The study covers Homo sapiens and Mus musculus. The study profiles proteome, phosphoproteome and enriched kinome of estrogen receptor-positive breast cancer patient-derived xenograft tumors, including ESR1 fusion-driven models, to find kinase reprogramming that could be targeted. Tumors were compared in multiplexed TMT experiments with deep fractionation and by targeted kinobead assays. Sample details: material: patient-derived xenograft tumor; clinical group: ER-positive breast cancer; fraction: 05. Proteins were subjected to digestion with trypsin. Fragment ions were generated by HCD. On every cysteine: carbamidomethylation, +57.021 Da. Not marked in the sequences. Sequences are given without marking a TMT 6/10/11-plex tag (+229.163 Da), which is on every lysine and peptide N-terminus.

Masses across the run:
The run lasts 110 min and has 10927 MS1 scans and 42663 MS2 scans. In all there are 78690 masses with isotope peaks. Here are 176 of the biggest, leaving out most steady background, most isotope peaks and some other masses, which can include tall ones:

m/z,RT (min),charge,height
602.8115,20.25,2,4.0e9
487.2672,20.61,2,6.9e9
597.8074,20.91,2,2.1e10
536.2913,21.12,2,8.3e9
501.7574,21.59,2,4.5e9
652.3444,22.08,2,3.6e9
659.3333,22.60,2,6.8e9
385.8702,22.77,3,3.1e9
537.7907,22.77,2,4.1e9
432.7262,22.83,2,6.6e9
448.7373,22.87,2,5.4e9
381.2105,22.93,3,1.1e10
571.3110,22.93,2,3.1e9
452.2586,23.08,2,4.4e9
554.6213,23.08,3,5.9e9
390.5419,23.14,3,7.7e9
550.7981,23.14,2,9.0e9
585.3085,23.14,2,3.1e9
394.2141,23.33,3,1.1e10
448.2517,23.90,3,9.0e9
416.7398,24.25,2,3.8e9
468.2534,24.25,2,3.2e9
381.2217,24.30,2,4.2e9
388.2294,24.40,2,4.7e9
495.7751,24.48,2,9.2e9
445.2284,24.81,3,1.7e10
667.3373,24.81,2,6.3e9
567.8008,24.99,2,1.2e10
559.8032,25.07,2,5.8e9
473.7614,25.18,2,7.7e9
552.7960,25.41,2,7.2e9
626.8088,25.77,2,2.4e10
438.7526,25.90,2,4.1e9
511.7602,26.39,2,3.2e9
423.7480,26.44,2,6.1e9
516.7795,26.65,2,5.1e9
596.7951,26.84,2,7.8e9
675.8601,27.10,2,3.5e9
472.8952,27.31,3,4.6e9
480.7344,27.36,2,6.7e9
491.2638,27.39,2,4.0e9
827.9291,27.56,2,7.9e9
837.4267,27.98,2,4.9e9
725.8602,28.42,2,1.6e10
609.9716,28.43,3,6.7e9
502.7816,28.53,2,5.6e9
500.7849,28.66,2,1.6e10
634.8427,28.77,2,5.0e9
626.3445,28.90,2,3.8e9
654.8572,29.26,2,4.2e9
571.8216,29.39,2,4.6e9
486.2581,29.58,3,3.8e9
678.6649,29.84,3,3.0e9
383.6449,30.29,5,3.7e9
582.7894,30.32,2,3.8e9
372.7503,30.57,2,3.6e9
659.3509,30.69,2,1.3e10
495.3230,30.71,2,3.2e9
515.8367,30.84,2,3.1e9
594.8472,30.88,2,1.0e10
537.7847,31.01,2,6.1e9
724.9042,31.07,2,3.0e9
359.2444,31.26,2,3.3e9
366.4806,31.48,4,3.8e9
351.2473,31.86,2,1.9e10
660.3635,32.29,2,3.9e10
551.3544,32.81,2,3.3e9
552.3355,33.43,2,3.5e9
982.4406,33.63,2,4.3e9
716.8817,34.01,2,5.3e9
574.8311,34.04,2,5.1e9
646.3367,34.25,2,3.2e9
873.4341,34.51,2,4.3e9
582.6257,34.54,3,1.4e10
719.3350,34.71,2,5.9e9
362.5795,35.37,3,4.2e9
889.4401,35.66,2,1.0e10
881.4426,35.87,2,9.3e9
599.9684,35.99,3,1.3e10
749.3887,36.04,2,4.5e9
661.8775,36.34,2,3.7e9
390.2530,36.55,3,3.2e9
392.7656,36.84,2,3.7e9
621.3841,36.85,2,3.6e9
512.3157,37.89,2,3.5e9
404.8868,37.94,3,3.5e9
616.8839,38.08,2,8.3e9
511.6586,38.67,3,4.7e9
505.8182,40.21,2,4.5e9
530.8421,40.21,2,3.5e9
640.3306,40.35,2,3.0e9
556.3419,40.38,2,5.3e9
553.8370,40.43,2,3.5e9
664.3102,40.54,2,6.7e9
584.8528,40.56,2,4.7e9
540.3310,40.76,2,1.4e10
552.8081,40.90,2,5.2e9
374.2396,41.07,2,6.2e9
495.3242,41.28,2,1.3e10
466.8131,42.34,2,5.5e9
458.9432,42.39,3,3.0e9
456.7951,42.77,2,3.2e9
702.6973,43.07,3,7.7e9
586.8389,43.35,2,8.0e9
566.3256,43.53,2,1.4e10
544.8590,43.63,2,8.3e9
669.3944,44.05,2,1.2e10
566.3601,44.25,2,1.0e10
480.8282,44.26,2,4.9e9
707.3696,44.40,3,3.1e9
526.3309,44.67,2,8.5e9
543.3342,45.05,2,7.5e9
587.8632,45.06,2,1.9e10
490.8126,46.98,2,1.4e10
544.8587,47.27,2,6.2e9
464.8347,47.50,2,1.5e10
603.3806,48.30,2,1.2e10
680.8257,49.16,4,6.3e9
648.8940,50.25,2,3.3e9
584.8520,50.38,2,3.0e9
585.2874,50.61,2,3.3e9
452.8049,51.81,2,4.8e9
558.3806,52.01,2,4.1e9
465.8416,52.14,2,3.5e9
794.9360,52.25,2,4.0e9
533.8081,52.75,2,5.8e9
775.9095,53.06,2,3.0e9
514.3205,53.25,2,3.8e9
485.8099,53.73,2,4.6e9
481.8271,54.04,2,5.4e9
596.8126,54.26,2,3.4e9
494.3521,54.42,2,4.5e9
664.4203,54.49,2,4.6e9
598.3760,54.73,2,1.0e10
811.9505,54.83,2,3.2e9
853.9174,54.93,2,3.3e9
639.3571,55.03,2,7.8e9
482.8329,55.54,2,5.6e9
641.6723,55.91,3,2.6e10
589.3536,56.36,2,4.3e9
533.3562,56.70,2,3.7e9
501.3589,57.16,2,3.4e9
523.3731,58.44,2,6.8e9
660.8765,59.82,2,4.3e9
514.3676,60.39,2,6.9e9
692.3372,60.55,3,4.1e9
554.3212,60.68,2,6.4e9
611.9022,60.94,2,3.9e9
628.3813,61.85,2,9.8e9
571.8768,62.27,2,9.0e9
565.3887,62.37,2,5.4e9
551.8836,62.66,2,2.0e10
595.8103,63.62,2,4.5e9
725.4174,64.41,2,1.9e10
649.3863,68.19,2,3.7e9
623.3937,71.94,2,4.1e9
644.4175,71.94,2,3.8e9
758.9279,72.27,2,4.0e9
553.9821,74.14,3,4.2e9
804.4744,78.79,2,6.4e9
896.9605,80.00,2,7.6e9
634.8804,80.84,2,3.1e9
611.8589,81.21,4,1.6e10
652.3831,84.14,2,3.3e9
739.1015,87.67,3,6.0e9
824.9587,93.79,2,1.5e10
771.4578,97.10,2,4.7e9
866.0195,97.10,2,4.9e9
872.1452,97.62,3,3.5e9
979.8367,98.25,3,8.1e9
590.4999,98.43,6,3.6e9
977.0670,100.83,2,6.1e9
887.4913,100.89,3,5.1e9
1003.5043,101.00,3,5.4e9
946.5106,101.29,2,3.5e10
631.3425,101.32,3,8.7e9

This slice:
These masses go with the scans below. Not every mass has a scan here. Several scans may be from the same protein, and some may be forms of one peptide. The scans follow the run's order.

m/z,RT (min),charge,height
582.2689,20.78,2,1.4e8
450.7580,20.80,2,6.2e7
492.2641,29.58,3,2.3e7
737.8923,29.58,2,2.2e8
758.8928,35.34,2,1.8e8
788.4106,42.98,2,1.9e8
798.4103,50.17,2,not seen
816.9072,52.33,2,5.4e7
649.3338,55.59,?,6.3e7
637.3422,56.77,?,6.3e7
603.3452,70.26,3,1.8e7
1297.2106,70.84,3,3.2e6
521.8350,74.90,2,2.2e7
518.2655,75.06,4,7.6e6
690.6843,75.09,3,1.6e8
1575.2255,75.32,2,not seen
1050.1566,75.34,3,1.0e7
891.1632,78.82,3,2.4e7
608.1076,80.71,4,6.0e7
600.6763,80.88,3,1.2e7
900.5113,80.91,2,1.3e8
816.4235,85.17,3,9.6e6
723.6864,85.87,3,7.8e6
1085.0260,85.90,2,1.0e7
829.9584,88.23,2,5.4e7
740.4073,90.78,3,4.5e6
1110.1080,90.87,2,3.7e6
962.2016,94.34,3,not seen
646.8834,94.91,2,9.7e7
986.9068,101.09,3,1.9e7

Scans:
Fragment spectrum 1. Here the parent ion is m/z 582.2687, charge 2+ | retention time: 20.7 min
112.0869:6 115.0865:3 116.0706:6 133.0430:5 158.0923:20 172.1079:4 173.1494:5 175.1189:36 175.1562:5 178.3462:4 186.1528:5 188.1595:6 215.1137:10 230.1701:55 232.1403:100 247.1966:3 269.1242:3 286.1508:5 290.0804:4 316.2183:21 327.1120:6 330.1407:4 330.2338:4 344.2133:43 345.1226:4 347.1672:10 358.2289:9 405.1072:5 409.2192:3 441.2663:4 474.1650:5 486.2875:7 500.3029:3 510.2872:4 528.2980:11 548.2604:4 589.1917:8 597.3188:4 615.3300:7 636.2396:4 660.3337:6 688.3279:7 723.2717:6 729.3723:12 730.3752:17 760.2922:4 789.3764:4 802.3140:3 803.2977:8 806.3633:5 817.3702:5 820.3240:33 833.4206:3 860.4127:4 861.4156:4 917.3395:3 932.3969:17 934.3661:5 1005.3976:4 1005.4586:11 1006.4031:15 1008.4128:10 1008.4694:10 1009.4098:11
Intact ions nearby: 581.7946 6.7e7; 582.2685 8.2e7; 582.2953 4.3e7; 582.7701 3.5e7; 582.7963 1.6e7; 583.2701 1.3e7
Marked peaks: 232.1403 is y2; 230.1701 is cleaved tag; 344.2133 is b1; 175.1189 is y1; 820.3240 is y7; 316.2183 is a1; 158.0923 is y1-17; 932.3969 is b6; 528.2980 is b3; 215.1137 is y2-17; 347.1672 is y3; 589.1917 is internal PSCED; 803.2977 is y7-17; 688.3279 is b4; 660.3337 is a4; 327.1120 is internal PSC-18; 723.2717 is y6; 112.0869 is imm. R-17; 405.1072 is internal CED; 817.3702 is b5; 474.1650 is internal PSCE; 133.0430 is imm. C(cam); 636.2396 is y5; 290.0804 is internal CE; 330.1407 is y3-17; 510.2872 is b3-18; 345.1226 is internal PSC; 789.3764 is a5; 441.2663 is b2; 500.3029 is a3; 802.3140 is y7-18
Possible identities:
1) NPSCEDGR (prob. 99%)
Source protein: 7SK snRNA methylphosphate capping enzyme (MEPCE, Q7L2J0)
Looks chimeric with: QQENMQR/2 at m/z 581.80, with 486.2875 is b2; 548.2604 is y4; 615.3300 is b3; 729.3723 is b4; 860.4127 is b5

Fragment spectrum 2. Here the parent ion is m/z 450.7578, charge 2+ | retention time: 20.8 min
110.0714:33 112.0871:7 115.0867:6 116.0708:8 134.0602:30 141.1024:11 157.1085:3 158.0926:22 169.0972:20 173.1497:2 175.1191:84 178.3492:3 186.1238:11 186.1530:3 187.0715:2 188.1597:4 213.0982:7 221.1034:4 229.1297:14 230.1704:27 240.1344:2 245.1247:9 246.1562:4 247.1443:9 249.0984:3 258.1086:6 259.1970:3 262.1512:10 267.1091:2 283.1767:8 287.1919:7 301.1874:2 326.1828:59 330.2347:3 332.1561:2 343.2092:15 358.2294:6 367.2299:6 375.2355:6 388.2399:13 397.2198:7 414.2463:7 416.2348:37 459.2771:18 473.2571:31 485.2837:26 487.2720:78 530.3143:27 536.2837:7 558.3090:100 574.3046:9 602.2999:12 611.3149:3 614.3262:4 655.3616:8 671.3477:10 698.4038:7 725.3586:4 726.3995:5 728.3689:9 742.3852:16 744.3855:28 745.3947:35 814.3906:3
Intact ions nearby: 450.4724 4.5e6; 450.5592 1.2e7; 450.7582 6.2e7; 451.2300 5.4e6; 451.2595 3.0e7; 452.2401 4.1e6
Marked peaks: 558.3090 is b4; 175.1191 is y1; 487.2720 is b3; 326.1828 is y3-17; 416.2348 is b2; 530.3143 is a4; 230.1704 is cleaved tag; 485.2837 is y5; 158.0926 is y1-17; 169.0972 is internal AP; 459.2771 is a3; 343.2092 is y3; 229.1297 is y2-17; 388.2399 is a2; 141.1024 is internal AP-28; 655.3616 is b5; 414.2463 is y4; 112.0871 is imm. R-17; 397.2198 is y4-17; 287.1919 is b1; 698.4038 is a6; 726.3995 is b6; 246.1562 is y2; 614.3262 is y6; 157.1085 is y1-18; 259.1970 is a1; 240.1344 is internal AAP
Possible identities:
1) GEAAPAR (prob. 99%)
Source protein: Protein FAM83F (FAM83F, Q8NEG4)

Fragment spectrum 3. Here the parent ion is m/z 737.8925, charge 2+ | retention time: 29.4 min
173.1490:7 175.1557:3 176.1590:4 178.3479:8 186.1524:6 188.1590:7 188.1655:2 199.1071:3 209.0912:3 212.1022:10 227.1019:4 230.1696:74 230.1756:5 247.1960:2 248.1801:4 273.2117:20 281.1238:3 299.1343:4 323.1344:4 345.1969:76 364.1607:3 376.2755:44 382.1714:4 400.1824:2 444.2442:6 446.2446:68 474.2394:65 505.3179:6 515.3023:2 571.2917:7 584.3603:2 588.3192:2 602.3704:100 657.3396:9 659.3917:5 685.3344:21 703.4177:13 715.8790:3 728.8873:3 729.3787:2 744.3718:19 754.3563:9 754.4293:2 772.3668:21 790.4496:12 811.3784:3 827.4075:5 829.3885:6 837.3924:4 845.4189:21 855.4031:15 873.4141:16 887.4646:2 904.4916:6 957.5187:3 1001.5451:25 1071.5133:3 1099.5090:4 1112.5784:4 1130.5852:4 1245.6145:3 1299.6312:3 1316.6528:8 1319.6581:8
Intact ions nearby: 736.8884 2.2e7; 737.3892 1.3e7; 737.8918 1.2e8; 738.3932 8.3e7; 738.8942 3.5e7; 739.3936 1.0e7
Marked peaks: 602.3704 is y3; 345.1969 is b1; 230.1696 is cleaved tag; 446.2446 is a2; 474.2394 is b2; 376.2755 is y1; 1001.5451 is y7; 845.4189 is a6; 685.3344 is b4; 772.3668 is b5; 744.3718 is a5; 873.4141 is b6; 855.4031 is b6-18; 703.4177 is y4; 790.4496 is y5; 212.1022 is internal PN; 657.3396 is a4; 754.3563 is b5-18; 571.2917 is b3; 505.3179 is y2; 904.4916 is y6; 299.1343 is internal PNS; 1099.5090 is b8; 1112.5784 is y8-18; 1130.5852 is y8; 227.1019 is internal EP; 281.1238 is internal PNS-18; 199.1071 is internal TP; 728.8873 is prec-18^2; 209.0912 is internal EP-18; 1071.5133 is a8; 584.3603 is y3-18; 400.1824 is internal PNST; 729.3787 is prec-17^2; 887.4646 is y6-17
Possible identities:
1) DEPNSTPEK (prob. 99%)
Source protein: Ribosomal L1 domain-containing protein 1 (RSL1D1, O76021)

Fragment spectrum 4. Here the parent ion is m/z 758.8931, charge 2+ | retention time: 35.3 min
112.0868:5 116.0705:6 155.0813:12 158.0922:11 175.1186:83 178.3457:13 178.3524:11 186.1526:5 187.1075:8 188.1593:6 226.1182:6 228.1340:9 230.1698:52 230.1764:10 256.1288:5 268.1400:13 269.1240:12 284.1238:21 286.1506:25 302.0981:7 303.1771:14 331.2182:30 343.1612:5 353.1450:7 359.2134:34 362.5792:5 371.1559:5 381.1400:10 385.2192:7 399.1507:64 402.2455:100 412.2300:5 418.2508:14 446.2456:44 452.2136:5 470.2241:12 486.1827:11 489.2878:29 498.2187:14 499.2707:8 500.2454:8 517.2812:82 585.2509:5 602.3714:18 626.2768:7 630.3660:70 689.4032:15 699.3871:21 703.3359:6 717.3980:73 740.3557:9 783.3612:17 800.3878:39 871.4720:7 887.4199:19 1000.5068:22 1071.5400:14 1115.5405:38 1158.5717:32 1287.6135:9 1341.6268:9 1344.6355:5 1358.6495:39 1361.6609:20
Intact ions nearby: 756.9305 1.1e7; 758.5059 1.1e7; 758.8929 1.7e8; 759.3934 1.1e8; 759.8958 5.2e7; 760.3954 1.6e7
Marked peaks: 402.2455 is y3; 175.1186 is y1; 517.2812 is b3; 717.3980 is b5; 630.3660 is b4; 399.1507 is internal PGED; 230.1698 is cleaved tag; 446.2456 is b2; 800.3878 is y7; 1115.5405 is b9; 359.2134 is b1; 1158.5717 is y11; 331.2182 is a1; 489.2878 is a3; 286.1506 is y2-17; 1000.5068 is b8; 284.1238 is internal PGE; 699.3871 is b5-18; 887.4199 is y8; 602.3714 is a4; 783.3612 is y7-17; 689.4032 is a5; 303.1771 is y2; 1071.5400 is y10; 418.2508 is a2; 498.2187 is internal PGEDV; 155.0813 is internal PG; 158.0922 is y1-17; 228.1340 is internal VQ; 500.2454 is y4-17; 499.2707 is b3-18; 302.0981 is internal GED; 385.2192 is y3-17; 626.2768 is internal PGEDVQ; 871.4720 is b7; 703.3359 is y6; 371.1559 is internal SPGE; 112.0868 is imm. R-17; 343.1612 is internal DVQ
Possible identities:
1) ESALSPGEDVQR (prob. 99%)
Source protein: Procollagen C-endopeptidase enhancer 1 (Pcolce, Q61398, Mus musculus)

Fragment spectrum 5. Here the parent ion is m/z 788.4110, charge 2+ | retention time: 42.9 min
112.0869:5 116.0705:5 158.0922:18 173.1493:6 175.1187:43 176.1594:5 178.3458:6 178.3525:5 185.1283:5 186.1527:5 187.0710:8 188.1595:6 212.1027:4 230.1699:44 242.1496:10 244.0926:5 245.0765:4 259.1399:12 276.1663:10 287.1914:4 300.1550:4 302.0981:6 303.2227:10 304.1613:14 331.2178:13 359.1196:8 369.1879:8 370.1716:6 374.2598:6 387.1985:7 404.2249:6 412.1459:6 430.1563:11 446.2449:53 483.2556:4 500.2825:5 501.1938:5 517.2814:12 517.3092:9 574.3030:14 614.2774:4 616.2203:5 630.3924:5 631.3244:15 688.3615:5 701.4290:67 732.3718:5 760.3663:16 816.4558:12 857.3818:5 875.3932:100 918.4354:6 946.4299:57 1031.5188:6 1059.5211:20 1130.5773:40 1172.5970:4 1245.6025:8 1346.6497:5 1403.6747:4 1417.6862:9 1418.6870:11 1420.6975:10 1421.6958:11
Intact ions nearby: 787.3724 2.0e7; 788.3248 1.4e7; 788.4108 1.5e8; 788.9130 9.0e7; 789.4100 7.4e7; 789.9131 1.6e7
Marked peaks: 875.3932 is b7; 701.4290 is y6; 946.4299 is b8; 446.2449 is b2; 230.1699 is cleaved tag; 175.1187 is y1; 1130.5773 is y11; 1059.5211 is b9; 158.0922 is y1-17; 760.3663 is b6; 631.3244 is b5; 574.3030 is b4; 331.2178 is b1; 517.2814 is b3; 259.1399 is y2-17; 816.4558 is y7; 276.1663 is y2; 242.1496 is internal LQ; 303.2227 is a1; 517.3092 is y4; 359.1196 is internal GGED; 1245.6025 is y12; 187.0710 is internal DA; 387.1985 is y3-17; 404.2249 is y3; 1031.5188 is a9; 918.4354 is a8; 302.0981 is internal GED; 857.3818 is b7-18; 630.3924 is y5; 732.3718 is a6; 244.0926 is internal DAG; 185.1283 is internal AI; 500.2825 is y4-17; 112.0869 is imm. R-17; 1172.5970 is b10; 300.1550 is internal DAI; 245.0765 is internal ED
Possible identities:
1) TDAGGEDAILQTR (prob. 99%)
Source protein: Ubiquitin-like-conjugating enzyme ATG3 (ATG3, Q9NT62)

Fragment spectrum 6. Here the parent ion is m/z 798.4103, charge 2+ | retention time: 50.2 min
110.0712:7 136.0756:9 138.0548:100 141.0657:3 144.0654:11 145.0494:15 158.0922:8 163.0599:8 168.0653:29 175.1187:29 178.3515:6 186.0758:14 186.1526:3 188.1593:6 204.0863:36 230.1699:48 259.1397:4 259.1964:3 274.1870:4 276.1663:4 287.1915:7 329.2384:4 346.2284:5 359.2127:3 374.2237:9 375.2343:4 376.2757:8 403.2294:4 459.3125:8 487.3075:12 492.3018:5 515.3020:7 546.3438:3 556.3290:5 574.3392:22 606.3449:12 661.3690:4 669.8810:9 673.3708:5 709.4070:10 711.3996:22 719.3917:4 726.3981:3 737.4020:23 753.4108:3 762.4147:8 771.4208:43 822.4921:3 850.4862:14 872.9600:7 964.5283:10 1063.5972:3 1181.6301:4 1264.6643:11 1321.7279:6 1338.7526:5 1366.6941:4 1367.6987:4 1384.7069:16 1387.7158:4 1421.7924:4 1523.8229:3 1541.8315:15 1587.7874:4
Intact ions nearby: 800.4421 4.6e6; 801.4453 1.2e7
Marked peaks: 230.1699 is cleaved tag; 175.1187 is y1; 136.0756 is imm. Y; 158.0922 is y1-17; 673.3708 is b4; 274.1870 is y2; 403.2294 is y3; 359.2127 is b1
Possible identities:
1) ESVQLYEDEVR (prob. 40%)
2) VADM[Oxidation]ATNTRGGTR as its M+1 isotope (prob. 5%)
The fragments do not clearly separate these candidates.
Source protein: Synemin (Synm, Q70IV5, Mus musculus), if the peptide is right

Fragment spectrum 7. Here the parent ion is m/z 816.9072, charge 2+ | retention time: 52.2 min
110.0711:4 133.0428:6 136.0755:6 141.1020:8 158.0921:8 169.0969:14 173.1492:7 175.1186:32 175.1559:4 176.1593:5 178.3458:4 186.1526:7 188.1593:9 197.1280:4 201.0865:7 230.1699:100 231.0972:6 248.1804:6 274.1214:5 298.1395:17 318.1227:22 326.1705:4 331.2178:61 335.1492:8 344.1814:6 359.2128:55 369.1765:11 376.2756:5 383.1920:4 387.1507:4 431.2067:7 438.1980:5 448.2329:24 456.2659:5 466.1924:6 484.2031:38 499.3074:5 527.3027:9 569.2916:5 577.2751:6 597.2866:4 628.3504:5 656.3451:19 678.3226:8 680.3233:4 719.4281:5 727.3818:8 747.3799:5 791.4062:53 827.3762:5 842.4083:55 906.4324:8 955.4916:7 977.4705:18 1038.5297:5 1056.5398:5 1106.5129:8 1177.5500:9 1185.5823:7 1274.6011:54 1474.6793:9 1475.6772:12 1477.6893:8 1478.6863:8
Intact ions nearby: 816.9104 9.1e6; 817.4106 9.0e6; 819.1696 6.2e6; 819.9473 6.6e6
Marked peaks: 230.1699 is cleaved tag; 331.2178 is a1; 359.2128 is b1; 842.4083 is b6; 1274.6011 is y11; 791.4062 is y6; 484.2031 is internal PAEAD; 175.1186 is y1; 448.2329 is y3; 318.1227 is y2-17; 656.3451 is b4; 977.4705 is y8; 298.1395 is internal PAE; 169.0969 is internal PA; 369.1765 is internal PAEA; 1177.5500 is y10; 527.3027 is b3; 1106.5129 is y9; 727.3818 is b5; 141.1020 is internal PA-28; 158.0921 is y1-17; 678.3226 is y5; 335.1492 is y2; 906.4324 is y7; 431.2067 is y3-17; 955.4916 is b7; 201.0865 is internal AE; 1185.5823 is b9; 577.2751 is y4; 133.0428 is imm. C(cam); 231.0972 is internal TE; 344.1814 is internal ITE; 456.2659 is b2; 628.3504 is a4; 274.1214 is internal LC; 499.3074 is a3; 1056.5398 is b8; 1038.5297 is b8-18; 326.1705 is internal ITE-18; 597.2866 is internal PAEADI; 387.1507 is internal AEAD
Possible identities:
1) EPAEADITELCR (prob. 99%)
Source protein: Biogenesis of lysosome-related organelles complex 1 subunit 2 (BLOC1S2, Q6QNY1)

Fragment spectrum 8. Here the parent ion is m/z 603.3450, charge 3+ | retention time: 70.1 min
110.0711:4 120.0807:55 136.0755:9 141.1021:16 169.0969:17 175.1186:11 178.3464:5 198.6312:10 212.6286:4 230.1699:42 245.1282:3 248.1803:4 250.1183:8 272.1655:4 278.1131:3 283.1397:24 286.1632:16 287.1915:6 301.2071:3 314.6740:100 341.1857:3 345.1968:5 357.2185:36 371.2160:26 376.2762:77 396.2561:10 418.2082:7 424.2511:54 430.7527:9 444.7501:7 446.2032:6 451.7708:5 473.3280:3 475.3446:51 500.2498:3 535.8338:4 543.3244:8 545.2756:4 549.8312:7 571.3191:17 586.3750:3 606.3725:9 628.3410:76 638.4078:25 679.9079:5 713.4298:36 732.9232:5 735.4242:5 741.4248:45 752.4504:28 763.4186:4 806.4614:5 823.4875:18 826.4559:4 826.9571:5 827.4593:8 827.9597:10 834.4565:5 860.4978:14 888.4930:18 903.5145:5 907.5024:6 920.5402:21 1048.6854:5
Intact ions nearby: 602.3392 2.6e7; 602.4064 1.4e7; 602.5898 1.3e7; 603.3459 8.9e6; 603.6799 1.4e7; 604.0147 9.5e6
Marked peaks: 314.6740 is b4^2; 376.2762 is y1; 628.3410 is b4; 120.0807 is imm. F; 424.2511 is b2; 475.3446 is y2; 741.4248 is b5; 230.1699 is cleaved tag; 713.4298 is a5; 752.4504 is y4; 371.2160 is b5^2; 638.4078 is y3; 283.1397 is internal PAN; 920.5402 is y6; 888.4930 is b6; 823.4875 is y5; 169.0969 is internal PA; 571.3191 is b3; 141.1021 is internal PA-28; 286.1632 is b3^2; 860.4978 is a6; 396.2561 is a2; 136.0755 is imm. Y; 543.3244 is a3; 250.1183 is internal NY-28; 444.7501 is b6^2; 287.1915 is b1; 446.2032 is internal PANY; 735.4242 is y4-17; 806.4614 is y5-17; 903.5145 is y6-17; 110.0711 is imm. H; 545.2756 is internal PANYV; 212.6286 is b2^2; 245.1282 is internal FP; 278.1131 is internal NY
Possible identities:
1) GHFGLFPANYVK (prob. 99%)
Source protein: Hematopoietic lineage cell-specific protein (HCLS1, P14317)

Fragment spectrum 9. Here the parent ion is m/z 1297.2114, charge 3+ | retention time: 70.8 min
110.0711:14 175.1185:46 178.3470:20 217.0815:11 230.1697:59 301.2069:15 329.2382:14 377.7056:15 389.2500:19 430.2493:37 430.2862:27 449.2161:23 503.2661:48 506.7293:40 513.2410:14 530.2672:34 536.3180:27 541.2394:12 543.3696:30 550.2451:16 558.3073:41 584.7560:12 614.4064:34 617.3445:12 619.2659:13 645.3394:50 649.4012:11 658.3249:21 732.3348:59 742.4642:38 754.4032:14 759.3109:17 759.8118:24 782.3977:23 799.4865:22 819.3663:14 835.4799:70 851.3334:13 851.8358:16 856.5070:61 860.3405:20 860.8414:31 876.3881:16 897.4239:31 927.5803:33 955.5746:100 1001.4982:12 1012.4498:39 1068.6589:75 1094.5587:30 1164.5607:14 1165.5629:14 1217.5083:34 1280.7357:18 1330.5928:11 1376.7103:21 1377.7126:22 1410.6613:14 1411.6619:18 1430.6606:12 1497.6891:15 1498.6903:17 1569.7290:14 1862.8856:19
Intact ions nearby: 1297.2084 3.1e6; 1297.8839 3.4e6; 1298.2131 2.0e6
Marked peaks: 835.4799 is y6; 230.1697 is cleaved tag; 645.3394 is b4; 175.1185 is y1; 558.3073 is b3; 506.7293 is b7^2; 1012.4498 is b7; 430.2493 is b2; 897.4239 is b6; 860.8414 is b14^2 M+1; 1094.5587 is y9; 536.3180 is y4; 759.8118 is b12^2 M+1; 449.2161 is b6^2; 782.3977 is b5; 860.3405 is b14^2; 389.2500 is y3; 1411.6619 is y13 M+1; 1498.6903 is y14 M+1; 759.3109 is b12^2; 550.2451 is b8^2; 851.8358 is b14-18^2 M+1; 301.2069 is b1; 1497.6891 is y14; 1410.6613 is y13; 754.4032 is a5; 110.0711 is imm. H; 851.3334 is b14-18^2; 617.3445 is a4; 541.2394 is b8-18^2; 584.7560 is b9-18^2; 649.4012 is y5
Possible identities:
1) AEQSHDDSSSEDSDAETDGQASGGSDSGDWIFTIR as its M+1 isotope (prob. 80%)
2) AEQSHDDSSSEDSDAETDGQ[Deamidated]ASGGSDSGDWIFTIR (prob. 20%)
A deamidated peptide is hard to tell from a heavier isotope of the unmodified one.
Source protein: Serine/threonine-protein kinase 24 (STK24, Q9Y6E0)

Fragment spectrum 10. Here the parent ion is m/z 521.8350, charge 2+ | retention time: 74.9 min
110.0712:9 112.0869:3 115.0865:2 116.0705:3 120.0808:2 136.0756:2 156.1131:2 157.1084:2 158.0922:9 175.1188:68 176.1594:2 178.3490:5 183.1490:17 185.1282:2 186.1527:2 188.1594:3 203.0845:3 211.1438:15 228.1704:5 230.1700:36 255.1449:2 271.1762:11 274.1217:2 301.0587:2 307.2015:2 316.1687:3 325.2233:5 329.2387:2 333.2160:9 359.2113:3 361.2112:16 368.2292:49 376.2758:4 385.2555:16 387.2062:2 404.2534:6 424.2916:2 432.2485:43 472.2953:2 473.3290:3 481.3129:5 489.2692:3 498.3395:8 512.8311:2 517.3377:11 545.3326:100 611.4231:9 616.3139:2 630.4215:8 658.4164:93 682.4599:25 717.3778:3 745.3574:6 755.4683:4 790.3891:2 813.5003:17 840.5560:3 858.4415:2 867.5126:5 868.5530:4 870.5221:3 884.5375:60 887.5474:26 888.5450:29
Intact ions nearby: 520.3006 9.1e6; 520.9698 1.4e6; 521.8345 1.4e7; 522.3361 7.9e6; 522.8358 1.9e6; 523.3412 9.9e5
Marked peaks: 545.3326 is b3; 658.4164 is b4; 175.1188 is y1; 368.2292 is y3-17; 432.2485 is b2; 230.1700 is cleaved tag; 682.4599 is y6; 183.1490 is internal LP-28; 361.2112 is b1; 385.2555 is y3; 211.1438 is internal LP; 517.3377 is a3; 271.1762 is y2-17; 611.4231 is y5; 333.2160 is a1; 158.0922 is y1-17; 630.4215 is a4; 498.3395 is y4; 404.2534 is a2; 481.3129 is y4-17; 868.5530 is b6; 755.4683 is b5; 112.0869 is imm. R-17; 840.5560 is a6; 185.1282 is internal AL; 512.8311 is prec-18^2; 157.1084 is y1-18
Possible identities:
1) MALLPLR (prob. 50%)
2) MALLPIR (prob. 50%)
Mass alone cannot separate the I and L versions.
Source protein: Actin-related protein 2/3 complex subunit 3 (Arpc3, Q9JM76, Mus musculus)

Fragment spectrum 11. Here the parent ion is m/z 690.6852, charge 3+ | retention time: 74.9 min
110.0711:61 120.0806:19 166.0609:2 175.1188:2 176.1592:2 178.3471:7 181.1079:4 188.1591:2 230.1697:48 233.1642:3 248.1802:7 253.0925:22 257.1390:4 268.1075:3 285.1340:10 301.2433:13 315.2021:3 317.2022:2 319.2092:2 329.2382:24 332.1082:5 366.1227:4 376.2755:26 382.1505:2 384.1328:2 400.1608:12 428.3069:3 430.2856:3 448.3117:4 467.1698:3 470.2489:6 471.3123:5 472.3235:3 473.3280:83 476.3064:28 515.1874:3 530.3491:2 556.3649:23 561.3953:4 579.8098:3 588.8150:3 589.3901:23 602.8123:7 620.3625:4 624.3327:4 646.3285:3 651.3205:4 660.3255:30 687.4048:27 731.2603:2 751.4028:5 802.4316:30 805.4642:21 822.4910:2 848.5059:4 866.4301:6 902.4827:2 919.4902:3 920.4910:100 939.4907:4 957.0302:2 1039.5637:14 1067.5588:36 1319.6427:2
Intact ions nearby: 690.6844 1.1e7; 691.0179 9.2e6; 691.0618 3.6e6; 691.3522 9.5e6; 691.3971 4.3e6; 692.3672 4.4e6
Marked peaks: 920.4910 is b6; 473.3280 is y2; 110.0711 is imm. H; 230.1697 is cleaved tag; 1067.5588 is b7; 660.3255 is b9^2; 802.4316 is y5-64; 476.3064 is b2; 687.4048 is y4-64; 376.2755 is y1; 329.2382 is b1; 556.3649 is y3-64; 589.3901 is b3; 253.0925 is internal HD; 805.4642 is b5; 120.0806 is imm. F; 1039.5637 is a7; 301.2433 is a1; 400.1608 is internal DFH; 285.1340 is internal FH; 602.8123 is b8^2; 866.4301 is y5; 332.1082 is internal TDD; 751.4028 is y4; 561.3953 is a3; 257.1390 is internal FH-28; 620.3625 is y3; 939.4907 is y6-64; 651.3205 is b9-18^2; 448.3117 is a2; 515.1874 is internal DDFH; 384.1328 is internal HDM; 1319.6427 is b9; 902.4827 is b6-18
Possible identities:
1) VFITDDFHDMM[Oxidation]PK (prob. 95%)
Source protein: Endoplasmin (HSP90B1, P14625)

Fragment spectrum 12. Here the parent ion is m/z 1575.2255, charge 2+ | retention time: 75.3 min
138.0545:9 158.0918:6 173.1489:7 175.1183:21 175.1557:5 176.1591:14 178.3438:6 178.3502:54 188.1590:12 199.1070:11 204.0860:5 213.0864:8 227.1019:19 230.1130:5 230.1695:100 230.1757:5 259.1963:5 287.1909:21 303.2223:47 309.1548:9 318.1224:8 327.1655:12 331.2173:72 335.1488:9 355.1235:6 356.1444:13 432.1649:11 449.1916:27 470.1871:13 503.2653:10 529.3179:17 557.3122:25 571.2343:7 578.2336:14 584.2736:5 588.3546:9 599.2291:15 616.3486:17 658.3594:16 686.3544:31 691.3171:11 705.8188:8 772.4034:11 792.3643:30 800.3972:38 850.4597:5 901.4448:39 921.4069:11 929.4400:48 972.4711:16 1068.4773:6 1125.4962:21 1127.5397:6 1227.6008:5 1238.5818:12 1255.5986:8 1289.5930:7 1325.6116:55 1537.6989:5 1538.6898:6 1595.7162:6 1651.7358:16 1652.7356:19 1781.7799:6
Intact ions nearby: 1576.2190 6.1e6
Marked peaks: 230.1695 is cleaved tag; 331.2173 is b1; 1325.6116 is y11; 929.4400 is b6; 303.2223 is a1; 901.4448 is a6; 800.3972 is b5; 686.3544 is b4; 792.3643 is y6; 449.1916 is y3; 557.3122 is b3; 1125.4962 is y9; 175.1183 is y1; 1652.7356 is y15 M+1; 227.1019 is internal PE; 529.3179 is a3; 658.3594 is a4; 1651.7358 is y15; 599.2291 is internal PEENE; 578.2336 is y4; 356.1444 is internal PEE; 470.1871 is internal PEEN; 327.1655 is internal PTQ; 1238.5818 is y10; 691.3171 is y5; 772.4034 is a5; 432.1649 is y3-17; 921.4069 is y7; 199.1070 is internal PT; 335.1488 is y2; 309.1548 is internal PTQ-18; 318.1224 is y2-17; 1255.5986 is b9; 213.0864 is internal PD; 158.0918 is y1-17; 1068.4773 is y8; 1538.6898 is y13 M+1; 1127.5397 is b8; 230.1130 is internal TQ; 1537.6989 is y13; 1227.6008 is a9
Possible identities:
1) TPEENEPTQLEGGPDSLGFETLENCR as its M+1 isotope (prob. 98%)
Source protein: N-acetylglucosamine-1-phosphotransferase subunit gamma (GNPTG, Q9UJJ9)

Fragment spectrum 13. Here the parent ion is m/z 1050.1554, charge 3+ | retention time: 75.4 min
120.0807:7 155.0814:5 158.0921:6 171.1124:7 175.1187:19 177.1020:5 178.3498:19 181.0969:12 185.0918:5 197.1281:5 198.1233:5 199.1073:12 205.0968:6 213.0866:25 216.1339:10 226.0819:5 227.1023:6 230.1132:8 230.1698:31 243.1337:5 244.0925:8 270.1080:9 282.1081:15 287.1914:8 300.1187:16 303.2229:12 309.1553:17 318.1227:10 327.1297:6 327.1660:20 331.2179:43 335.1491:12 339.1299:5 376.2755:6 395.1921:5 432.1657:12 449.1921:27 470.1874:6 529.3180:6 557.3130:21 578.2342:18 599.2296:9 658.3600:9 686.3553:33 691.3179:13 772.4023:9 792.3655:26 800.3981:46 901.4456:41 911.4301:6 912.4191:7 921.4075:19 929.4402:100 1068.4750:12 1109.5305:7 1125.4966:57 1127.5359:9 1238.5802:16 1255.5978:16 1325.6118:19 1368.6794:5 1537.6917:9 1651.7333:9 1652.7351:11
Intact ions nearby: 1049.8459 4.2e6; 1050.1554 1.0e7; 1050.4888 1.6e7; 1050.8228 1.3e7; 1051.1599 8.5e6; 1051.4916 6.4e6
Marked peaks: 929.4402 is b6; 1125.4966 is y9; 800.3981 is b5; 331.2179 is b1; 901.4456 is a6; 686.3553 is b4; 230.1698 is cleaved tag; 449.1921 is y3; 792.3655 is y6; 213.0866 is internal PD; 557.3130 is b3; 327.1660 is internal PTQ; 175.1187 is y1; 1325.6118 is y11; 921.4075 is y7; 578.2342 is y4; 309.1553 is internal PTQ-18; 300.1187 is internal PDS; 1238.5802 is y10; 1255.5978 is b9; 282.1081 is internal PDS-18; 691.3179 is y5; 199.1073 is internal PT; 335.1491 is y2; 1068.4750 is y8; 432.1657 is y3-17; 303.2229 is a1; 181.0969 is internal PT-18; 1652.7351 is y15 M+1; 318.1227 is y2-17; 599.2296 is internal PEENE; 270.1080 is internal GPD; 1127.5359 is b8; 658.3600 is a4; 1651.7333 is y15; 1537.6917 is y13; 772.4023 is a5; 244.0925 is internal EN; 230.1132 is internal TQ; 171.1124 is internal LG; 1109.5305 is b8-18; 912.4191 is b6-17; 120.0807 is imm. F; 470.1874 is internal PEEN; 205.0968 is internal GF; 227.1023 is internal PE; 158.0921 is y1-17; 911.4301 is b6-18; 529.3180 is a3; 327.1297 is internal GGPD; 155.0814 is internal GP; 1368.6794 is b10; 177.1020 is internal GF-28; 226.0819 is internal EN-18; 243.1337 is internal LE; 185.0918 is internal PD-28
Possible identities:
1) TPEENEPTQLEGGPDSLGFETLENCR (prob. 99%)
Source protein: N-acetylglucosamine-1-phosphotransferase subunit gamma (GNPTG, Q9UJJ9)

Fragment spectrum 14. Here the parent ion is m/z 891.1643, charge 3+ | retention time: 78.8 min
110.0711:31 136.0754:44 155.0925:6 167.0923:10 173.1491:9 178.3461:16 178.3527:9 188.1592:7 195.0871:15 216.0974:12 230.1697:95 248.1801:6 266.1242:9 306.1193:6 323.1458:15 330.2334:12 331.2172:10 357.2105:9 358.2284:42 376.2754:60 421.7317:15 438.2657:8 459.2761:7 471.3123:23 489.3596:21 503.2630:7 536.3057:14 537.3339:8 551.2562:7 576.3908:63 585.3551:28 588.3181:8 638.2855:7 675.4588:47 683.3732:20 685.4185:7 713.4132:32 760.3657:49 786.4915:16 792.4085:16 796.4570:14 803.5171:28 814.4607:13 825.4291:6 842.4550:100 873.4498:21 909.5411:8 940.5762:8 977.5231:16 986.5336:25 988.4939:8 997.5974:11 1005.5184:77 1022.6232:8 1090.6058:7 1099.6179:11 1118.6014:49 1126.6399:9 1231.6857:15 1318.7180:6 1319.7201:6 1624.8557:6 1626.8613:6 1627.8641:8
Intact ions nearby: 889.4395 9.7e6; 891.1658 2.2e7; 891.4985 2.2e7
Marked peaks: 842.4550 is b5; 230.1697 is cleaved tag; 1005.5184 is b6; 576.3908 is y3; 376.2754 is y1; 1118.6014 is b7; 675.4588 is y4; 136.0754 is imm. Y; 358.2284 is b1; 713.4132 is b4; 110.0711 is imm. H; 803.5171 is y5; 585.3551 is b3; 471.3123 is b2; 489.3596 is y2; 786.4915 is y5-17; 977.5231 is a6; 1231.6857 is b8; 195.0871 is internal GH; 323.1458 is internal GHQ; 814.4607 is a5; 330.2334 is a1; 216.0974 is internal SQ; 997.5974 is y7; 167.0923 is internal GH-28; 1126.6399 is y8; 266.1242 is internal HQ; 988.4939 is b6-17; 940.5762 is y6; 685.4185 is a4; 1090.6058 is a7; 1319.7201 is b9 M+1; 1318.7180 is b9; 825.4291 is b5-17
Possible identities:
1) QINQEYLISQVEGHQVSLK (prob. 99%)
Source protein: EKC/KEOPS complex subunit TPRKB (TPRKB, Q9Y3C4)

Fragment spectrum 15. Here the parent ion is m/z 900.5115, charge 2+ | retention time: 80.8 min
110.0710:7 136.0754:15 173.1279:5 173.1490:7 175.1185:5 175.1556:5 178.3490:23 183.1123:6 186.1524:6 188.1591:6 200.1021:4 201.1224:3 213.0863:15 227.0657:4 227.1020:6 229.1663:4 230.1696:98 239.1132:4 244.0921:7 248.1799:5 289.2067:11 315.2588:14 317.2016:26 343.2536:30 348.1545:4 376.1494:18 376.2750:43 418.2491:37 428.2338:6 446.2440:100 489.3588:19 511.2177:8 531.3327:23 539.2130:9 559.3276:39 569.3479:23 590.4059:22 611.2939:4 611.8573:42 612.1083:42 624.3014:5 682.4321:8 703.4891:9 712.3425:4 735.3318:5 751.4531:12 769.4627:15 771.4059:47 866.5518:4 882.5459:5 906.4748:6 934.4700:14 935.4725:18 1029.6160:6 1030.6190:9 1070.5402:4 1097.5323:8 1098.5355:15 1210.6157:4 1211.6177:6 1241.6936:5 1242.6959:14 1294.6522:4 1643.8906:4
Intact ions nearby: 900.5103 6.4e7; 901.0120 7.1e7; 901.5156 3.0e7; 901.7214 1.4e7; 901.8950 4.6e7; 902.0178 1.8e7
Marked peaks: 446.2440 is b2; 230.1696 is cleaved tag; 771.4059 is b5; 376.2750 is y1; 559.3276 is b3; 418.2491 is a2; 317.2016 is b1; 531.3327 is a3; 590.4059 is y3; 489.3588 is y2; 376.1494 is internal PDY; 213.0863 is internal PD; 136.0754 is imm. Y; 934.4700 is b6; 289.2067 is a1; 539.2130 is internal PDYY; 703.4891 is y4; 1097.5323 is b7; 428.2338 is b2-18; 906.4748 is a6; 1029.6160 is y6; 1241.6936 is y8; 866.5518 is y5; 1210.6157 is b8
Possible identities:
1) SELPDYYLTIK (prob. 99%)
Source protein: Protein polybromo-1 (PBRM1, Q86U86)
Looks chimeric with: IPEISIQDMTAQVTSPSGKTHEAEIVEGENHTYCIR/5 at m/z 900.66, with 175.1185 is y1; 569.3479 is b3; 611.2939 is y4; 682.4321 is b4; 712.3425 is y5; 769.4627 is b5; 882.5459 is b6

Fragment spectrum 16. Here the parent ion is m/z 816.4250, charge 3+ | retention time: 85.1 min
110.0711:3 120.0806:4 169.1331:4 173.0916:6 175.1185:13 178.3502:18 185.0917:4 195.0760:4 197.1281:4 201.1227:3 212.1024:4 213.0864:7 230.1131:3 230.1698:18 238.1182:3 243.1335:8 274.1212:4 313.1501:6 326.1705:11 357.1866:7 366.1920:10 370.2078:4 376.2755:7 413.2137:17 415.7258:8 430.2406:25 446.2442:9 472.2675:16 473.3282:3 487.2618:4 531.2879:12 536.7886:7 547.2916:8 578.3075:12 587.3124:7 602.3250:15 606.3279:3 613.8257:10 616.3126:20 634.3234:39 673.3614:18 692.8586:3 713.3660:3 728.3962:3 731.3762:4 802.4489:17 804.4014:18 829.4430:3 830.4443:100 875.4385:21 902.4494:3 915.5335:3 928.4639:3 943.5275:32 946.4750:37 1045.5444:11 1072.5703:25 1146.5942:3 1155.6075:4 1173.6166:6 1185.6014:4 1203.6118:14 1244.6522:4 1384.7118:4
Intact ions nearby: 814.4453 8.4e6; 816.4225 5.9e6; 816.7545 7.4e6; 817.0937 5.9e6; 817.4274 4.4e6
Marked peaks: 830.4443 is b6; 634.3234 is b4; 946.4750 is y10; 943.5275 is b7; 1072.5703 is b8; 430.2406 is y4; 875.4385 is y9; 616.3126 is b4-18; 804.4014 is y8; 673.3614 is y7; 230.1698 is cleaved tag; 413.2137 is y4-17; 802.4489 is a6; 602.3250 is y6; 1203.6118 is y13; 175.1185 is y1; 531.2879 is y5; 1045.5444 is y11; 446.2442 is b2; 243.1335 is internal LE; 547.2916 is b3; 1173.6166 is b9; 173.0916 is internal TA; 1244.6522 is b10; 185.0917 is internal SP; 1155.6075 is b9-18; 274.1212 is internal AAM; 1185.6014 is y13-18; 1384.7118 is b12-18; 212.1024 is internal TAG-18; 197.1281 is internal PV; 731.3762 is b5; 169.1331 is internal PV-28; 1146.5942 is y12; 928.4639 is y10-18; 713.3660 is b5-18; 915.5335 is a7; 201.1227 is internal TV; 606.3279 is a4; 230.1131 is internal TAG
Possible identities:
1) TDTSPVLETAGTVAAMAATPSAR (prob. 99%)
Source protein: Pseudouridylate synthase TRUB1 (TRUB1, Q8WWH5)

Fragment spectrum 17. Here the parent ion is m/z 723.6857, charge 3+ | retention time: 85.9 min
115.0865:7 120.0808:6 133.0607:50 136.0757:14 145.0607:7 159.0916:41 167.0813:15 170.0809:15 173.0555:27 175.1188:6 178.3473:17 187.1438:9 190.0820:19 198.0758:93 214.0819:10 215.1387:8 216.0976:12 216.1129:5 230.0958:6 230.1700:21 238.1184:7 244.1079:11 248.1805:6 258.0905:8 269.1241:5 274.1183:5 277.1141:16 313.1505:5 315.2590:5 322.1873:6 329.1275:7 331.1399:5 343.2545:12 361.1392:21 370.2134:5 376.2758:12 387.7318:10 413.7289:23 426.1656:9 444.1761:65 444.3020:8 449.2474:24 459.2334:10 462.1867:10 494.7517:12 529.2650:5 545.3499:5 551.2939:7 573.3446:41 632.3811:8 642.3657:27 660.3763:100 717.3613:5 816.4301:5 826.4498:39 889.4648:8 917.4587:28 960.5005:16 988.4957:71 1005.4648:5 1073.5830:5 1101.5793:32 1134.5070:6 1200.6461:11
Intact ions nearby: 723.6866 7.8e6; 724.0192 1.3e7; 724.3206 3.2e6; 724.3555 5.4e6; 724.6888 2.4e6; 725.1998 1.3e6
Marked peaks: 660.3763 is b4; 988.4957 is b7; 133.0607 is y1; 159.0916 is imm. W; 573.3446 is b3; 1101.5793 is b8; 917.4587 is b6; 173.0555 is y2-17; 642.3657 is b4-18; 230.1700 is cleaved tag; 190.0820 is y2; 960.5005 is a7; 277.1141 is y3; 136.0757 is imm. Y; 343.2545 is b1; 216.0976 is internal SQ; 244.1079 is internal GW; 1200.6461 is b9; 889.4648 is a6; 632.3811 is a4; 444.3020 is b2; 258.0905 is internal PC; 145.0607 is internal SG; 329.1275 is internal PCA; 230.0958 is internal PC-28; 216.1129 is internal GW-28; 331.1399 is internal GWS; 545.3499 is a3; 1073.5830 is a8; 315.2590 is a1; 274.1183 is internal WS
Possible identities:
1) LTESPCALVASQYGWSGN (prob. 99%)
Source protein: Endoplasmin (HSP90B1, P14625)

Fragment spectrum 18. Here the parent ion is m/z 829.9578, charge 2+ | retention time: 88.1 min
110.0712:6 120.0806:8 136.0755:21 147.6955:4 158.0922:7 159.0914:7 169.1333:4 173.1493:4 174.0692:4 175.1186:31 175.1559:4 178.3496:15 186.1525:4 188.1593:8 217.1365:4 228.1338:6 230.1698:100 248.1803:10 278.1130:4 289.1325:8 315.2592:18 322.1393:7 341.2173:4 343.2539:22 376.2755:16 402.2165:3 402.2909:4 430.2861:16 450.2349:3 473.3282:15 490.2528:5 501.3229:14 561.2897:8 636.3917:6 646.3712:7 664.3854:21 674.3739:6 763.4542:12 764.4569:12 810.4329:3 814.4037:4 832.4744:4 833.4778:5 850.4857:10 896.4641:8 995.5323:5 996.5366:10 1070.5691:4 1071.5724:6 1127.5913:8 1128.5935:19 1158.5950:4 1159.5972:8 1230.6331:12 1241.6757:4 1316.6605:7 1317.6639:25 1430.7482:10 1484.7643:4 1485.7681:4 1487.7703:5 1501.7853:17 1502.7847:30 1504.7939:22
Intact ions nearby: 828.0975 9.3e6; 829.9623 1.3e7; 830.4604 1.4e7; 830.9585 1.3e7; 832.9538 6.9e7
Marked peaks: 230.1698 is cleaved tag; 175.1186 is y1; 343.2539 is b1; 136.0755 is imm. Y; 664.3854 is b4; 315.2592 is a1; 430.2861 is b2; 473.3282 is a3; 501.3229 is b3; 763.4542 is b5; 850.4857 is b6; 289.1325 is y2-17; 896.4641 is y8; 1127.5913 is b9; 158.0922 is y1-17; 322.1393 is internal SAY; 1316.6605 is y12; 646.3712 is y6; 636.3917 is a4; 228.1338 is internal GGL; 995.5323 is y9; 402.2909 is a2; 832.4744 is b6-18; 1070.5691 is b8; 278.1130 is internal YGG; 1158.5950 is y10; 341.2173 is internal GGLL; 402.2165 is y3-17
Possible identities:
1) LSAYVSYGGLLMR (prob. 99%)
Source protein: DNA-directed RNA polymerases I, II, and III subunit RPABC3 (POLR2H, P52434)

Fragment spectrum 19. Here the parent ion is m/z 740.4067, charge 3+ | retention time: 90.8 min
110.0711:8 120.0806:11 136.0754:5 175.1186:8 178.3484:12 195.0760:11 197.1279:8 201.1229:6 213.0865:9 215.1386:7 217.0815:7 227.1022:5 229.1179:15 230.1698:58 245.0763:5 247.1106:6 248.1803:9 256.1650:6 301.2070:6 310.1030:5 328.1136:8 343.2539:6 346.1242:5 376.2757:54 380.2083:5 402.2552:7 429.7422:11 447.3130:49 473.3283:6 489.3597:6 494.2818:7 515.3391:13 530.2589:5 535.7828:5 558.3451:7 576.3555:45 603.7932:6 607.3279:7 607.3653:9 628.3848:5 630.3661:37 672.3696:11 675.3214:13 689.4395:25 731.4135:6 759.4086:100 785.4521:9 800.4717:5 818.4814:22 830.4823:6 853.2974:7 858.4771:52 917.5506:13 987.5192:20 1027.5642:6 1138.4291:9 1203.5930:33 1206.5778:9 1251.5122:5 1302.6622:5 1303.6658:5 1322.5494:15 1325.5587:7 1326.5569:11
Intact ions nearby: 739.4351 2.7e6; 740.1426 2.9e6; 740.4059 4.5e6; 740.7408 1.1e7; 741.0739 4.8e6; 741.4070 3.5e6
Marked peaks: 759.4086 is b5; 230.1698 is cleaved tag; 376.2757 is y1; 858.4771 is b6; 447.3130 is y2; 576.3555 is y3; 630.3661 is b4; 1203.5930 is b9; 689.4395 is y4; 818.4814 is y5; 987.5192 is b7; 229.1179 is internal ID; 917.5506 is y6; 515.3391 is b3; 672.3696 is y10-18^2; 328.1136 is internal ETD-18; 197.1279 is internal TI-18; 402.2552 is b2; 215.1386 is internal TI; 558.3451 is y3-18; 217.0815 is internal TD; 830.4823 is a6; 301.2070 is b1; 731.4135 is a5; 201.1229 is internal ID-28; 800.4717 is y5-18; 245.0763 is internal DE; 1303.6658 is b10 M+1; 346.1242 is internal ETD; 1302.6622 is b10
Possible identities:
1) ATIDEVETDVVEIEAK (prob. 99%)
Source protein: Arf-GAP with coiled-coil, ANK repeat and PH domain-containing protein 3 (ACAP3, Q96P50)

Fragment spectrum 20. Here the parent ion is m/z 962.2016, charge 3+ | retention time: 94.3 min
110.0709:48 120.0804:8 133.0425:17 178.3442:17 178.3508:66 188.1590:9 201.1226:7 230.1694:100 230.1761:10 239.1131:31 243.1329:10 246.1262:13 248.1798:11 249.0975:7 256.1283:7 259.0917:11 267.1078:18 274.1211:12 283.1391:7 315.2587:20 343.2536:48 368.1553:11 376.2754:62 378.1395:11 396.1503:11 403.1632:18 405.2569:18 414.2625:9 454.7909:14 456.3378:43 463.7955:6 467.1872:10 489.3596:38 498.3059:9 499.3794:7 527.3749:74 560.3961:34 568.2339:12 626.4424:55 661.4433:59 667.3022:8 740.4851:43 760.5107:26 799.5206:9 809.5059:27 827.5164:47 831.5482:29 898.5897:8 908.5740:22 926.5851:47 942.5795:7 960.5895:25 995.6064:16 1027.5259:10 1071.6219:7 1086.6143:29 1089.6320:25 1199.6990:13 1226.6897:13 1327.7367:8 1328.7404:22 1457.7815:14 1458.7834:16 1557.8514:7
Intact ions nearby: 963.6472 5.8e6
Marked peaks: nothing assigned
Possible identities: no peptide assigned

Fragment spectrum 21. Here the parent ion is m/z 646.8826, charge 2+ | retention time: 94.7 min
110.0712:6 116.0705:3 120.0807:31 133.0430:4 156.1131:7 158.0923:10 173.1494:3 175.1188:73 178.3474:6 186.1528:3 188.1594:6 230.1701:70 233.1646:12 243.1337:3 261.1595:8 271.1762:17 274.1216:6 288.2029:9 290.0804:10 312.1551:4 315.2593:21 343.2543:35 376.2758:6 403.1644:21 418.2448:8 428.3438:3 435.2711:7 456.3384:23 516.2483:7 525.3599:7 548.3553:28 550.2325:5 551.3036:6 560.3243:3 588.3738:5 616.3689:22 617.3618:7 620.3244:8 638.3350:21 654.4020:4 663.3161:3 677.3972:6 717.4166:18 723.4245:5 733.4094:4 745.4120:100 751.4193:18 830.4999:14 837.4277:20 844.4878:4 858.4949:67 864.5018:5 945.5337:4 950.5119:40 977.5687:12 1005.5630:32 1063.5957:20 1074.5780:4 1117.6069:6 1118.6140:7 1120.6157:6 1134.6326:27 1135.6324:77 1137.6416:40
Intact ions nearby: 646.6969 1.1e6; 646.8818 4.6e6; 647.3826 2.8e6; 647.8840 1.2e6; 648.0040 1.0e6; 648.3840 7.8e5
Marked peaks: 745.4120 is b4; 175.1188 is y1; 230.1701 is cleaved tag; 858.4949 is b5; 950.5119 is y7; 343.2543 is b1; 1005.5630 is b6; 120.0807 is imm. F; 548.3553 is y4; 456.3384 is b2; 616.3689 is b3; 403.1644 is internal LCE; 315.2593 is a1; 837.4277 is y6; 717.4166 is a4; 271.1762 is y2-17; 830.4999 is a5; 233.1646 is internal LF-28; 977.5687 is a6; 290.0804 is internal CE; 158.0923 is y1-17; 288.2029 is y2; 261.1595 is internal LF; 418.2448 is y3-17; 516.2483 is internal LCEL; 435.2711 is y3; 677.3972 is y5; 274.1216 is internal LC; 588.3738 is a3; 550.2325 is internal CELF; 133.0430 is imm. C(cam); 428.3438 is a2; 243.1337 is internal EL
Possible identities:
1) LLCELFIR (prob. 99%)
Source protein: Protein polybromo-1 (PBRM1, Q86U86)

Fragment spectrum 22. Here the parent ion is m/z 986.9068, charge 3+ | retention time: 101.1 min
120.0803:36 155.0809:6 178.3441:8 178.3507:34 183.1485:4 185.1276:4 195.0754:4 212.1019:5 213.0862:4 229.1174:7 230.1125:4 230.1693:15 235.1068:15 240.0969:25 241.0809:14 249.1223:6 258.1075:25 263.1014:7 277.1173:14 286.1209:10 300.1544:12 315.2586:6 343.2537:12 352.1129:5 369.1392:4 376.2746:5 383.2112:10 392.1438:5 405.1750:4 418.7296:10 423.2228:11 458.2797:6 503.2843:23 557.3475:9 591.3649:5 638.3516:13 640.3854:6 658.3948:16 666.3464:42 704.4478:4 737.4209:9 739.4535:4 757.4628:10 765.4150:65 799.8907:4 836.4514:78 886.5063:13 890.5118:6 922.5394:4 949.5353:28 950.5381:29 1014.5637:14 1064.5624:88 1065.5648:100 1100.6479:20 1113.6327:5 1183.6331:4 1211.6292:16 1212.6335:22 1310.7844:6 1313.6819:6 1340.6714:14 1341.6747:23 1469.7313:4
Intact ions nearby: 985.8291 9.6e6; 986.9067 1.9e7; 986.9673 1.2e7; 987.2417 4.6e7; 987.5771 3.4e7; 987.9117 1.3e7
Marked peaks: 1100.6479 is y8; 658.3948 is b4; 230.1693 is cleaved tag; 1014.5637 is b7; 886.5063 is b6; 757.4628 is b5; 557.3475 is b3; 640.3854 is b4-18; 458.2797 is b2; 890.5118 is y6; 1310.7844 is y10; 591.3649 is y3; 1113.6327 is b8; 376.2746 is y1; 704.4478 is y4; 739.4535 is b5-18
Possible identities:
1) DLVTVEQVLPPVEPIPLGELSQK (prob. 90%)
Source protein: Protein FAM83F (FAM83F, Q8NEG4)

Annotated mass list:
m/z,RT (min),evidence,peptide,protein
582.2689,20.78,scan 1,NPSCEDGR,MEPCE
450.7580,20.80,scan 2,GEAAPAR,FAM83F
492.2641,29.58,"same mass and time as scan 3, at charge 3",DEPNSTPEK,RSL1D1
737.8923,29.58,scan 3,DEPNSTPEK,RSL1D1
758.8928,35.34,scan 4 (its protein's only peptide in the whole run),ESALSPGEDVQR,Pcolce (rests on one peptide)
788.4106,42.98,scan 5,TDAGGEDAILQTR,ATG3
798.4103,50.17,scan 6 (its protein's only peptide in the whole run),ESVQLYEDEVR (only a guess),"Synm, if the peptide is right (rests on one peptide)"
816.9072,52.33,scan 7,EPAEADITELCR,BLOC1S2
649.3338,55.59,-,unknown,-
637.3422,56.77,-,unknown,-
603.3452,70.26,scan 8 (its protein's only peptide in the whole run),GHFGLFPANYVK,HCLS1 (rests on one peptide)
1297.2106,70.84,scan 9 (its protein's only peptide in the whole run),AEQSHDDSSSEDSDAETDGQASGGSDSGDWIFTIR as its M+1 isotope (uncertain),STK24 (rests on one peptide)
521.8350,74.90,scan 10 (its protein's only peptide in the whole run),MALLPLR (I or L uncertain),Arpc3 (rests on one peptide)
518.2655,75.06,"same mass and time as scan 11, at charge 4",VFITDDFHDMM[Oxidation]PK,HSP90B1
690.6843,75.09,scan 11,VFITDDFHDMM[Oxidation]PK,HSP90B1
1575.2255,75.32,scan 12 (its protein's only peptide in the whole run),TPEENEPTQLEGGPDSLGFETLENCR as its M+1 isotope,GNPTG (rests on one peptide)
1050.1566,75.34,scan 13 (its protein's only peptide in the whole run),TPEENEPTQLEGGPDSLGFETLENCR,GNPTG (rests on one peptide)
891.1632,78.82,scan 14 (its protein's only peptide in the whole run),QINQEYLISQVEGHQVSLK,TPRKB (rests on one peptide)
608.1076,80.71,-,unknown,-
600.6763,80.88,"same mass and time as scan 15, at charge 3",SELPDYYLTIK,PBRM1
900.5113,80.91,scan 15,SELPDYYLTIK,PBRM1
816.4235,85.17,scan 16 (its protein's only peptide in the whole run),TDTSPVLETAGTVAAMAATPSAR,TRUB1 (rests on one peptide)
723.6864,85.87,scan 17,LTESPCALVASQYGWSGN,HSP90B1
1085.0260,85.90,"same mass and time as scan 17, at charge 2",LTESPCALVASQYGWSGN,HSP90B1
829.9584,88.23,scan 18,LSAYVSYGGLLMR,POLR2H
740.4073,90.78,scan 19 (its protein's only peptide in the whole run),ATIDEVETDVVEIEAK,ACAP3 (rests on one peptide)
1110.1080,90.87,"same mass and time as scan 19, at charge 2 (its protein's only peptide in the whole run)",ATIDEVETDVVEIEAK,ACAP3 (rests on one peptide)
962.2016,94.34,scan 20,unknown,-
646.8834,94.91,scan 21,LLCELFIR,PBRM1
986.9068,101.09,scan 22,DLVTVEQVLPPVEPIPLGELSQK,FAM83F

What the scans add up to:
- Scans 2 and 22: 2 peptides of Protein FAM83F (FAM83F, Q8NEG4). These scans cover residues 377-399 and 430-436 of its 500 residues.
- Scans 11 and 17: 2 peptides of Endoplasmin (HSP90B1, P14625). These scans cover residues 416-428 and 640-657 of its 803 residues.
- Scans 15 and 21: 2 peptides of Protein polybromo-1 (PBRM1, Q86U86). These scans cover residues 67-74 and 691-701 of its 1689 residues.